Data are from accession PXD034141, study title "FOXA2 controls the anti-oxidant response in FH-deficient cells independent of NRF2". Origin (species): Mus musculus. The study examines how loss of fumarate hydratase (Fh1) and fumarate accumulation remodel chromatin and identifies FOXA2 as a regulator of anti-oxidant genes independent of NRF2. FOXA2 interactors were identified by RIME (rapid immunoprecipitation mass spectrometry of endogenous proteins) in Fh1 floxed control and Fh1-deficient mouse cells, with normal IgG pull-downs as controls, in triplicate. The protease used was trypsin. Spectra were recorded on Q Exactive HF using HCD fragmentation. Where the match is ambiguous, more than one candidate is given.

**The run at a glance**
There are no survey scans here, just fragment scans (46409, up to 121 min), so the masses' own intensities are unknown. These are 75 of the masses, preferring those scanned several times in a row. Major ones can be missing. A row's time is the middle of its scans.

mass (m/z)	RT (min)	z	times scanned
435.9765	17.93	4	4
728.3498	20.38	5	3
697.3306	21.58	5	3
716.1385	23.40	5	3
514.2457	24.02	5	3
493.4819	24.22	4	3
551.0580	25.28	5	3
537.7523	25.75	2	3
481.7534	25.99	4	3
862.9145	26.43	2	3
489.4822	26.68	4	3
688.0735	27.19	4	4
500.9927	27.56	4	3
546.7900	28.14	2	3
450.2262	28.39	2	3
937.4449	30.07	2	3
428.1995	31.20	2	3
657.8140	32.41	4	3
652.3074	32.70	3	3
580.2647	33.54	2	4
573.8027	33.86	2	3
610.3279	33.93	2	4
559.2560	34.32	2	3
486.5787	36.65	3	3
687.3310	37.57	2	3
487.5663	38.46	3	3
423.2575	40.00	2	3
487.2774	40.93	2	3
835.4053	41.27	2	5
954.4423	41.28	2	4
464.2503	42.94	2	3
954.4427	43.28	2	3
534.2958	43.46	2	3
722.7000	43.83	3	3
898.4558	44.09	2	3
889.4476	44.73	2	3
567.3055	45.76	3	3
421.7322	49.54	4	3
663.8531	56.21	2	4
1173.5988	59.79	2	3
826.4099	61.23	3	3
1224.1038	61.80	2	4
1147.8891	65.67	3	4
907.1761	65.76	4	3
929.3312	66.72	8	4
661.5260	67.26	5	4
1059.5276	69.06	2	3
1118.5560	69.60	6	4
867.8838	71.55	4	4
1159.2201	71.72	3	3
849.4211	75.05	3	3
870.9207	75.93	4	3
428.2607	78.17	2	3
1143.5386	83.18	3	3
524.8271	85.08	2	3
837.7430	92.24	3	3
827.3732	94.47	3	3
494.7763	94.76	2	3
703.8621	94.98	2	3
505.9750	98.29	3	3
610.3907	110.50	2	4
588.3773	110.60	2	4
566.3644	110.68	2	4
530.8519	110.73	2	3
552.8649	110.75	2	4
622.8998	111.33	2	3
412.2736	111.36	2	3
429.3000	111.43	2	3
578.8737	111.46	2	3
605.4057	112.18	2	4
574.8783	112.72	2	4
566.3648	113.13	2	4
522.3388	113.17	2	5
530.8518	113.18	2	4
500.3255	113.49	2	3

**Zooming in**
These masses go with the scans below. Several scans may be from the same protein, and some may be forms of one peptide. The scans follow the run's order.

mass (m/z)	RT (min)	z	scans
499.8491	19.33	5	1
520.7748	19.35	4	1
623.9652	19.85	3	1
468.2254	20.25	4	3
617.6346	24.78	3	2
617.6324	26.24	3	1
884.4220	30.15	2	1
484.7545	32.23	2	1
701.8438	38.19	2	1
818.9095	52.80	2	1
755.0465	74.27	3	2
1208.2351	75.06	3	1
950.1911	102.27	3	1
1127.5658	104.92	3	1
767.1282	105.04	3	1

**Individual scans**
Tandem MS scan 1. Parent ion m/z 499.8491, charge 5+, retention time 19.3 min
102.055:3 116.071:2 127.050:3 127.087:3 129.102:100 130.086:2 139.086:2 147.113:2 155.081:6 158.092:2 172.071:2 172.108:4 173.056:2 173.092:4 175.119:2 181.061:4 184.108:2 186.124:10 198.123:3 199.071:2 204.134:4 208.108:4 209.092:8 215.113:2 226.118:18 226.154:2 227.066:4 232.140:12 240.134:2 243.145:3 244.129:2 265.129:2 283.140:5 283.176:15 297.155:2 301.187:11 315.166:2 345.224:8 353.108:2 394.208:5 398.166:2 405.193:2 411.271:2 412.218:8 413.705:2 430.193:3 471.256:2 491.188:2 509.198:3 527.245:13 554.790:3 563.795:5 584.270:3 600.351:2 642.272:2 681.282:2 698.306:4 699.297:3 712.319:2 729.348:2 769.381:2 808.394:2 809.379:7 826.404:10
Peak identities: 102.055 is a1; 129.102 is y1-H2O; 130.086 is y1-NH3; 147.113 is y1; 186.124 is y2-H2O; 204.134 is y2; 227.066 is b2-H2O; 283.176 is y3-H2O; 301.187 is y3; 405.193 is b8-NH3 2+; 411.271 is y4-H2O; 413.705 is b8 2+; 554.790 is y11-H2O 2+; 563.795 is y11 2+; 600.351 is y6; 681.282 is b7-NH3; 698.306 is b7; 808.394 is b8-H2O; 809.379 is b8-NH3; 826.404 is b8
What it could be:
#1 EDGNKPGKEDGNKPGKEDGNKPGK: strong, 90%

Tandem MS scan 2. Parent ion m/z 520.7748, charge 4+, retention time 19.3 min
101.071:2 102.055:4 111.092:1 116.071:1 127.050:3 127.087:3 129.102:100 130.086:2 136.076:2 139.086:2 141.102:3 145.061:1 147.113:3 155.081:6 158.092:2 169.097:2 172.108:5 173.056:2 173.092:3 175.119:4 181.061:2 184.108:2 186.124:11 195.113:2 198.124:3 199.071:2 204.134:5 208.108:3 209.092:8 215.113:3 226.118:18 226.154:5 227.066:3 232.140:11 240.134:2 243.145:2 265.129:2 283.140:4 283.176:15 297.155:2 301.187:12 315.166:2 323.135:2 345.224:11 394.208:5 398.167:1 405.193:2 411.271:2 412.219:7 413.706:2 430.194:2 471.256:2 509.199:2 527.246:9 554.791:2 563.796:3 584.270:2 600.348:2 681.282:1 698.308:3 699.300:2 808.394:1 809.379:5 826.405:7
Relative to scan 1, the neutral mass is about 415.14 Da lighter. Shared peaks include scan 1's y1, y2, y3, y6 and y11 2+. Shifted by that mass: scan 1's b7 to 283.176 (b3 here), b8 to 411.271 (b4 here).
Peak identities: 102.055 is immonium E; 129.102 is y1-H2O; 130.086 is y1-NH3; 147.113 is y1; 186.124 is y2-H2O; 204.134 is y2; 226.154 is b2; 283.176 is b3; 301.187 is y3; 405.193 is b8-NH3 2+; 411.271 is b4; 413.706 is b8 2+; 554.791 is b11 2+; 563.796 is y11 2+; 600.348 is y6; 808.394 is b8-H2O; 809.379 is b8-NH3; 826.405 is b8
What it could be:
#1 KPGKEDGNKPGKEDGNKPGK: very strong, 99%

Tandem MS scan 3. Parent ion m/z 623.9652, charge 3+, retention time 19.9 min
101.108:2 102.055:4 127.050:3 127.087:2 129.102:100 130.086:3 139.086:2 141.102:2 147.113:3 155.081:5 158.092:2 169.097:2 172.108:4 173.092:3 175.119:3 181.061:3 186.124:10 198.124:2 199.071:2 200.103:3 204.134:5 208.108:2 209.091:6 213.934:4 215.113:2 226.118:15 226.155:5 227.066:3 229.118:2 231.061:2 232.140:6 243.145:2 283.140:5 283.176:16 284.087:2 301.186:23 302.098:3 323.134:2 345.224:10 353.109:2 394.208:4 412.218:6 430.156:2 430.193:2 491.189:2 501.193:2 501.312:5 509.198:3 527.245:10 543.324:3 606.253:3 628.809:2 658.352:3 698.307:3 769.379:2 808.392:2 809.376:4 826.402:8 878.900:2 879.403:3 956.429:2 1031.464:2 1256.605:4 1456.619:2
Peak identities: 101.108 is immonium K; 102.055 is immonium E; 129.102 is y1-H2O; 130.086 is y1-NH3; 147.113 is y1; 186.124 is y2-H2O; 204.134 is y2; 229.118 is b2; 283.176 is y3-H2O; 301.186 is y3; 543.324 is y5; 628.809 is y11 2+; 658.352 is y6; 878.900 is y16 2+; 879.403 is y16 2+ 13C; 1031.464 is y9; 1256.605 is y11
What it could be:
#1 LN[Deamidated]DAQAPKEEDN[Deamidated]NKPGK: strong, 85%
#2 none of these: very weak, 15%

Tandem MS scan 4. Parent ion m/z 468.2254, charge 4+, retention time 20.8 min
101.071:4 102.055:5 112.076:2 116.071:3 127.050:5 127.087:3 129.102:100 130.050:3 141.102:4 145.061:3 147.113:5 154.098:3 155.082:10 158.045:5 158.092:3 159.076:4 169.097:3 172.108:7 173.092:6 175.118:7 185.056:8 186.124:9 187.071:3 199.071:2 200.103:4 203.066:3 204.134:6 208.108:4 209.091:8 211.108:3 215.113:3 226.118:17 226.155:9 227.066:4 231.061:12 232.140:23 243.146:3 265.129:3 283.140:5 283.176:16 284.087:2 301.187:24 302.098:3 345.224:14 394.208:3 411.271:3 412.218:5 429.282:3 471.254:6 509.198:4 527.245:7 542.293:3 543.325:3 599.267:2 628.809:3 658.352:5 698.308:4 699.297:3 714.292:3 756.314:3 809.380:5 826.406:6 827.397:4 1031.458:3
Peak identities: 101.071 is immonium Q; 102.055 is immonium E; 129.102 is y1-H2O; 147.113 is y1; 186.124 is y2-H2O; 204.134 is y2; 211.108 is b2-H2O; 283.176 is y3-H2O; 301.187 is y3; 411.271 is y4-H2O; 429.282 is y4; 543.325 is y5; 628.809 is y11 2+; 658.352 is y6; 1031.458 is y9
What it could be:
#1 LN[Deamidated]DAQAPKEEDN[Deamidated]NKPGK: very weak, 35%
#2 LNDAQ[Deamidated]APKEEDN[Deamidated]NKPGK: very weak, 30%
#3 LNDAQAPKEEDN[Deamidated]NKPGK selected as M+1: very weak, 5%
#4 LN[Deamidated]DAQAPKEEDNN[Deamidated]KPGK: very weak, 5%
#5 none of these: very weak, 25%

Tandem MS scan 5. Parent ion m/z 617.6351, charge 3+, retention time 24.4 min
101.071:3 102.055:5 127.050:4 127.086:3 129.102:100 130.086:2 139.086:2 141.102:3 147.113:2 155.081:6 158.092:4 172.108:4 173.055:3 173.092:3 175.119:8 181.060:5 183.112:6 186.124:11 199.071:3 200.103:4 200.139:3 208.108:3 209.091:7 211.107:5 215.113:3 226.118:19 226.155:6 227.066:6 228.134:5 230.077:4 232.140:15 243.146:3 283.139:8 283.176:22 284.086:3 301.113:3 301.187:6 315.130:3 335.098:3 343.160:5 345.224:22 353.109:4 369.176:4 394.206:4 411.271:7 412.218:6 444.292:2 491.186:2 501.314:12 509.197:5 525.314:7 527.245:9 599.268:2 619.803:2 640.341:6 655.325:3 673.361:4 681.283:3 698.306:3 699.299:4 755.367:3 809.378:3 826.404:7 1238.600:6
Peak identities: 101.071 is immonium Q; 102.055 is immonium E; 129.102 is y1-H2O; 130.086 is y1-NH3; 147.113 is y1; 186.124 is y2-H2O; 200.139 is a2; 211.107 is b2-NH3; 228.134 is b2; 283.176 is y3-H2O; 301.187 is y3; 343.160 is b3; 411.271 is y4-H2O; 619.803 is y11 2+; 640.341 is y6; 655.325 is y12 2+; 755.367 is y7; 1238.600 is y11
What it could be:
#1 LNDAQAPKEEDN[Ammonia-loss]NKPGK: very weak, 20%
#2 LNDAQAPKEEDNN[Ammonia-loss]KPGK: very weak, 15%
#3 none of these: moderate, 65%

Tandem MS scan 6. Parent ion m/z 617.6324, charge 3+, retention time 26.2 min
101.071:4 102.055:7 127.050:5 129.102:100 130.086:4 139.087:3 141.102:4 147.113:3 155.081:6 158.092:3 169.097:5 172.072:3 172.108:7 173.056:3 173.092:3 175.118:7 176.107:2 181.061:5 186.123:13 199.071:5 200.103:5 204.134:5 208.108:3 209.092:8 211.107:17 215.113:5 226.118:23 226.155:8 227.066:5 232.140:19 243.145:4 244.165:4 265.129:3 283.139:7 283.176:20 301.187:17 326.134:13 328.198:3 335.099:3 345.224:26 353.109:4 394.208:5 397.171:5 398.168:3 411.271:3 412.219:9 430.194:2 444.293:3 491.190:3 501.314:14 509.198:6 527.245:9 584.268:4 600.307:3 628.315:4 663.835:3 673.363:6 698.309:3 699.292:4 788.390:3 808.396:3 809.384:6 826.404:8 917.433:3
Peak identities: 101.071 is immonium Q; 102.055 is immonium E; 129.102 is y1-H2O; 130.086 is y1-NH3; 147.113 is y1; 186.123 is y2-H2O; 204.134 is y2; 211.107 is b2; 283.176 is y3-H2O; 301.187 is y3; 326.134 is b3; 397.171 is b4; 411.271 is y4-H2O; 628.315 is y11 2+; 663.835 is y12 2+
What it could be:
#1 LN[Ammonia-loss]DAQAPKEEDNNKPGK: weak, 40%
#2 none of these: weak, 60%

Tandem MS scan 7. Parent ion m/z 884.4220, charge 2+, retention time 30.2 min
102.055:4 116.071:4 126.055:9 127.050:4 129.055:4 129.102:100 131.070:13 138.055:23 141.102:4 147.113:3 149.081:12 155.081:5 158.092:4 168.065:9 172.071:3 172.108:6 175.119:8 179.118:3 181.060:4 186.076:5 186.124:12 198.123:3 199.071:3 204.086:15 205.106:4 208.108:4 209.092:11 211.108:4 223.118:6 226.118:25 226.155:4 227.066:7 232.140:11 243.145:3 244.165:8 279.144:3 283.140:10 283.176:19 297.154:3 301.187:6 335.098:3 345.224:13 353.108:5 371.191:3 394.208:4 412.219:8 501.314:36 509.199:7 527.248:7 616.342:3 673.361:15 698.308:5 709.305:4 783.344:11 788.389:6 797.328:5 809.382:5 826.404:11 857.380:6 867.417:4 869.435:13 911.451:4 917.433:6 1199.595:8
Peak identities: none made
What it could be: unassigned

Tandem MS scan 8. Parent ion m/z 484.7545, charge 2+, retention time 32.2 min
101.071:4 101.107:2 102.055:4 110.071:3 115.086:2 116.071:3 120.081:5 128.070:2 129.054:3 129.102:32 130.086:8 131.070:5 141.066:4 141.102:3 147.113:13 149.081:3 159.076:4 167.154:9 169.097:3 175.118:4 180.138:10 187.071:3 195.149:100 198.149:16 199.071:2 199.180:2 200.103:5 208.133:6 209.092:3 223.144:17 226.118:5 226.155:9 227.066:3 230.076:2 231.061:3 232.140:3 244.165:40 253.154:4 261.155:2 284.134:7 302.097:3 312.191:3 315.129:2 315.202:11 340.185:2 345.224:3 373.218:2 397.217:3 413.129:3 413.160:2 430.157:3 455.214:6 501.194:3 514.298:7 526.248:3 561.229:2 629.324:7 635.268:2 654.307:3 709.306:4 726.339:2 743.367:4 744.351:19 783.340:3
Peak identities: 101.071 is immonium Q; 101.107 is immonium K; 102.055 is a1; 129.102 is y1-H2O; 130.086 is y1-NH3; 147.113 is y1; 209.092 is b2-H2O; 226.155 is y2-H2O; 244.165 is y2; 315.202 is y3; 455.214 is b4; 514.298 is y5; 654.307 is b6
What it could be:
#1 Q[Deamidated]PEVQAAPK: moderate, 80%
#2 none of these: very weak, 20%

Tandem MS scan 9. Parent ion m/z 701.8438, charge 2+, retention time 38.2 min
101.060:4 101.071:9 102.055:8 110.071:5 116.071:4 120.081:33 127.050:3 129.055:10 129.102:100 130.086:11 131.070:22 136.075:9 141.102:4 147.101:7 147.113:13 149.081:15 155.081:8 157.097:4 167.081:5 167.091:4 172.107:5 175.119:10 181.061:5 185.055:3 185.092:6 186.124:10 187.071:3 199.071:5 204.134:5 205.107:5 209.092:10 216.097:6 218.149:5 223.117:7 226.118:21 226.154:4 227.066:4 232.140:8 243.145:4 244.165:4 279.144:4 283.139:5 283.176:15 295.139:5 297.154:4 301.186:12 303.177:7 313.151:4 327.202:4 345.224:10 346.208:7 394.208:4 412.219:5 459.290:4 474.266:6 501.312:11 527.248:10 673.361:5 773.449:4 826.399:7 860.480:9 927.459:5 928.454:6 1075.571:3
Peak identities: 101.071 is immonium Q; 129.102 is y1-H2O; 130.086 is y1-NH3; 147.113 is y1; 218.149 is y2; 346.208 is y4; 459.290 is y5; 773.449 is y8; 860.480 is y9; 1075.571 is y11
What it could be:
#1 DDPSQSTNVLGAAK: weak, 40%
#2 none of these: weak, 60%

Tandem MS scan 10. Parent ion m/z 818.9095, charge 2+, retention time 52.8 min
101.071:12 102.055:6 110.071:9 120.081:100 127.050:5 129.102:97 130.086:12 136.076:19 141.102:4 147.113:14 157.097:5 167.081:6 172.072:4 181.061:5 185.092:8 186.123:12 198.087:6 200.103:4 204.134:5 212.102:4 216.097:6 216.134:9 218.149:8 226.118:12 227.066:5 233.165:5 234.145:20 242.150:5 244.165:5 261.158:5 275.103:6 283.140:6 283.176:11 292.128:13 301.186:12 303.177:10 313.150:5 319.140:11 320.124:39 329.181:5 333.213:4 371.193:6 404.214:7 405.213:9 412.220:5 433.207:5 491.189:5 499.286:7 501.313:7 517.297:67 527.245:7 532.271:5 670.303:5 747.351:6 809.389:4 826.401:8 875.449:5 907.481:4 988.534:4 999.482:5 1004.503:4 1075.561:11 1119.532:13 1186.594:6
Peak identities: 101.071 is immonium Q; 120.081 is immonium F; 129.102 is y1-H2O; 130.086 is y1-NH3; 147.113 is y1; 157.097 is int PS-CO; 167.081 is int PS-H2O; 185.092 is int PS; 198.087 is int QS-H2O; 216.097 is int QS; 216.134 is y2-H2O; 233.165 is int FI-CO; 234.145 is y2; 242.150 is int IQ; 261.158 is int FI; 292.128 is a3; 320.124 is b3; 329.181 is int IQS; 333.213 is y3; 371.193 is int PSVS; 405.213 is a4; 433.207 is b4; 499.286 is y5-H2O; 517.297 is y5; 747.351 is y7; 875.449 is y8; 988.534 is y9; 1004.503 is b9; 1075.561 is y10; 1119.532 is b10; 1186.594 is y11-NH3
What it could be:
#1 N[Deamidated]GFIQSLKDDPSVSK selected as M+1: strong, 90%

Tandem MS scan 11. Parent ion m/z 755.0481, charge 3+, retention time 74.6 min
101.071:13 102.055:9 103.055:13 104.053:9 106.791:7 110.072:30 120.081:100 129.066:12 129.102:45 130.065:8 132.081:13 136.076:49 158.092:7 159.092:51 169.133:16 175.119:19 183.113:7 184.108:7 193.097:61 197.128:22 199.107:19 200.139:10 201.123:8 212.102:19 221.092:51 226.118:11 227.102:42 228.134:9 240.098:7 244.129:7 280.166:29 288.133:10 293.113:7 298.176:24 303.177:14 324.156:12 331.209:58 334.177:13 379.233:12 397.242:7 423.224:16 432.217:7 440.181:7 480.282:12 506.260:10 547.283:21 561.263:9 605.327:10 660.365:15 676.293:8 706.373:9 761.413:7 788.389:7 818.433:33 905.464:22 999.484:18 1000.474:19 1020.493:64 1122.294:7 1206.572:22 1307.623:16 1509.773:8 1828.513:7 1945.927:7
Peak identities: 102.055 is immonium E; 136.076 is immonium Y; 158.092 is y1-NH3; 159.092 is immonium W; 169.133 is int PV-CO; 175.119 is y1; 183.113 is int VT-H2O; 193.097 is a2; 197.128 is int PV; 199.107 is int PE-CO; 201.123 is int VT; 221.092 is b2; 227.102 is int PE; 280.166 is int PVT-H2O; 288.133 is int TW; 298.176 is int PVT; 324.156 is int PEP; 331.209 is y3; 334.177 is b3; 397.242 is int PVTV; 423.224 is int PEPV; 547.283 is y5; 660.365 is y6; 761.413 is y7; 818.433 is y8; 905.464 is y9; 1020.493 is y10; 1206.572 is y11; 1307.623 is y12
What it could be:
#1 GYLPEPVTVTWN[Deamidated]SGTLTN[Deamidated]GVR: very strong, 99%

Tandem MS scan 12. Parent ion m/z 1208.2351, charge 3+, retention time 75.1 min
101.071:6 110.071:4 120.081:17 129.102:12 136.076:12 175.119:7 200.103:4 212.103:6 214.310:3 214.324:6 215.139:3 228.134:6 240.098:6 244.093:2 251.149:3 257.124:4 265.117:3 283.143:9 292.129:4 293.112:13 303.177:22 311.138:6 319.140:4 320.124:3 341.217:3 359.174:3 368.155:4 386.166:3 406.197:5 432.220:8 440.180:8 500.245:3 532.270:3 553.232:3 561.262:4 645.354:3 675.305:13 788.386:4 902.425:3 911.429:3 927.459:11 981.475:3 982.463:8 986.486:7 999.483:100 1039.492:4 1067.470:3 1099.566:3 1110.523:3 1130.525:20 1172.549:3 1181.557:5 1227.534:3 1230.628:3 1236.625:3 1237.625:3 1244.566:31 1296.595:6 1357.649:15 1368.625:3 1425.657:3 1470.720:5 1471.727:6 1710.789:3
Peak identities: none made
What it could be: unknown

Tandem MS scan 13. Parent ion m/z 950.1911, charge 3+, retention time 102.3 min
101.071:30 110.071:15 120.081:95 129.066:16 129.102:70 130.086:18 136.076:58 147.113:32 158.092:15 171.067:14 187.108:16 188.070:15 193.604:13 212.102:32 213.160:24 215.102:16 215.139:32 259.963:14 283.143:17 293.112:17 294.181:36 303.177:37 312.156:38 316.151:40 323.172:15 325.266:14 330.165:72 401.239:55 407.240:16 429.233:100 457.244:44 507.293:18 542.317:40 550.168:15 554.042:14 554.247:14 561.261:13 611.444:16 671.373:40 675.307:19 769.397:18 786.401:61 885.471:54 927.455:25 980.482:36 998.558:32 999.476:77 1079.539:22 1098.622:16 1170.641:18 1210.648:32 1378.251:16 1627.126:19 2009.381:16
Peak identities: 101.071 is immonium Q; 120.081 is immonium F; 129.102 is y1-H2O; 130.086 is y1-NH3; 136.076 is immonium Y; 147.113 is y1; 187.108 is int DV-CO; 213.160 is int VI; 215.102 is int DV; 215.139 is b2; 294.181 is y2; 312.156 is b3-H2O; 316.151 is int TDV; 323.172 is int PPQ; 330.165 is b3; 401.239 is a4; 429.233 is b4; 457.244 is y3; 507.293 is int PPQAI; 542.317 is b5; 671.373 is y5; 786.401 is y6; 885.471 is y7; 998.558 is y8
What it could be:
#1 ITDVIPPQAINEFTVLVLVN[Deamidated]TIYFK: strong, 90%

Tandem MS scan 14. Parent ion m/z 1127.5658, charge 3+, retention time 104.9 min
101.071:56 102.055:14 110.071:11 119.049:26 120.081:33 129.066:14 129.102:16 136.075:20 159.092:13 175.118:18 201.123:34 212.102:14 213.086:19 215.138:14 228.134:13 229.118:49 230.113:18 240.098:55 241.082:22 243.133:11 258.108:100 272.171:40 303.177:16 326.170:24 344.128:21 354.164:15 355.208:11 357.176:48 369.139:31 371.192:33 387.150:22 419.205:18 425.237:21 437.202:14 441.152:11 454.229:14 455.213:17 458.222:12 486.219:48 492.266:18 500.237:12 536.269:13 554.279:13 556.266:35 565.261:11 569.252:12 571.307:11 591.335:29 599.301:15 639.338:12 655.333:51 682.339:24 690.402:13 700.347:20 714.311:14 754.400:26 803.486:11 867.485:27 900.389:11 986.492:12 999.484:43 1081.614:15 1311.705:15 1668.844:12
Peak identities: 101.071 is immonium Q; 102.055 is immonium E; 110.071 is immonium H; 159.092 is immonium W; 175.118 is y1; 201.123 is a2; 229.118 is b2; 272.171 is y2; 344.128 is int PDM; 355.208 is y3-CH4SO; 357.176 is b3; 369.139 is int EQE-H2O; 371.192 is int QEL; 387.150 is int EQE; 419.205 is y3; 458.222 is a4; 486.219 is b4; 492.266 is y4-CH4SO; 500.237 is int EQEL; 556.266 is y4; 571.307 is a5; 591.335 is y5-CH4SO; 599.301 is b5; 655.333 is y5; 682.339 is b6-H2O; 690.402 is y6-CH4SO; 700.347 is b6; 714.311 is int PDMLQE; 754.400 is y6; 803.486 is y7-CH4SO; 867.485 is y7; 1081.614 is y9; 1311.705 is y11; 1668.844 is y14
What it could be:
#1 VEQELTPDMLQEWLDELTETLLVVHM[Oxidation]PR: very strong, 99%

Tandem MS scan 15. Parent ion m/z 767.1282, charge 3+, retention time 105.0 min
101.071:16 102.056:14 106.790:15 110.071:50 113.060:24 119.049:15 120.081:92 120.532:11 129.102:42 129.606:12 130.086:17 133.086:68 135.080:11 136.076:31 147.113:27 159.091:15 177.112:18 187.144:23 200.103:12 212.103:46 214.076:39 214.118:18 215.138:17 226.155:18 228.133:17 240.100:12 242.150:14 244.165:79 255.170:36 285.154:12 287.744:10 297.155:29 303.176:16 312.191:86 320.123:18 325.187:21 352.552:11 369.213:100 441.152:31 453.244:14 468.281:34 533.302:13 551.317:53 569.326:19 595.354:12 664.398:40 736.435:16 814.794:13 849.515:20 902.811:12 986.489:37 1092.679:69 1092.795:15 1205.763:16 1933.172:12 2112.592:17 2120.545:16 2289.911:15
Peak identities: 101.071 is immonium Q; 129.102 is y1-H2O; 130.086 is y1-NH3; 147.113 is y1; 214.118 is int GGV; 226.155 is y2-H2O; 228.133 is int LGG; 244.165 is y2; 255.170 is b2; 312.191 is b3; 325.187 is int LPN; 369.213 is b4; 453.244 is int PNIQ; 468.281 is b5; 551.317 is b6-H2O; 569.326 is b6; 664.398 is b7-H2O; 1092.679 is y10; 1205.763 is y11
What it could be:
#1 [Formyl]-LLGGVTIAQGGVLPNIQAVLLPK: weak, 40%
#2 none of these: weak, 60%

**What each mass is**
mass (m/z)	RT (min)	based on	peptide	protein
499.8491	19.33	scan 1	EDGNKPGKEDGNKPGKEDGNKPGK	spa of Staphylococcus aureus, a contaminant
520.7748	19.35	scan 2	KPGKEDGNKPGKEDGNKPGK	spa of Staphylococcus aureus, a contaminant
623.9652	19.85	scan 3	LN[Deamidated]DAQAPKEEDN[Deamidated]NKPGK	spa of Staphylococcus aureus, a contaminant
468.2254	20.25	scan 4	LN[Deamidated]DAQAPKEEDN[Deamidated]NKPGK (only a guess)	spa of Staphylococcus aureus, a contaminant, if the peptide is right
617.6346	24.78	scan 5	LNDAQAPKEEDN[Ammonia-loss]NKPGK (only a guess)	spa of Staphylococcus aureus, a contaminant, if the peptide is right
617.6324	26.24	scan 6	LN[Ammonia-loss]DAQAPKEEDNNKPGK (only a guess)	spa of Staphylococcus aureus, a contaminant, if the peptide is right
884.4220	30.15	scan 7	unlabelled	-
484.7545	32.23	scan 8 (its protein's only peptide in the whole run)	Q[Deamidated]PEVQAAPK (uncertain)	Ccdc137, if the peptide is right (rests on one peptide)
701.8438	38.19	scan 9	DDPSQSTNVLGAAK (only a guess)	-
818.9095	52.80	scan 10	N[Deamidated]GFIQSLKDDPSVSK selected as M+1	spa of Staphylococcus aureus, a contaminant
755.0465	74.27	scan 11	GYLPEPVTVTWN[Deamidated]SGTLTN[Deamidated]GVR	-
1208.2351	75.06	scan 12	unlabelled	-
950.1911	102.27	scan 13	ITDVIPPQAINEFTVLVLVN[Deamidated]TIYFK	SERPINC1 of Bos taurus, a contaminant
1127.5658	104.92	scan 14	VEQELTPDMLQEWLDELTETLLVVHM[Oxidation]PR	SERPINC1 of Bos taurus, a contaminant
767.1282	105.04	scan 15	[Formyl]-LLGGVTIAQGGVLPNIQAVLLPK (only a guess)	H2ax (or a close relative), if the peptide is right

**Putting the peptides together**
- Scans 1, 2, 3 and 10: 4 peptides of Immunoglobulin G-binding protein A (spa, P38507, Staphylococcus aureus), a common contaminant. These scans cover residues 297-311, 320-352 and 377-400 of its 508 residues. Scans 4, 5 and 6 may belong here too.
- Scans 13 and 14: 2 peptides of Antithrombin-III (SERPINC1, P41361, Bos taurus), a common contaminant. These scans cover residues 231-255 and 328-355 of its 465 residues.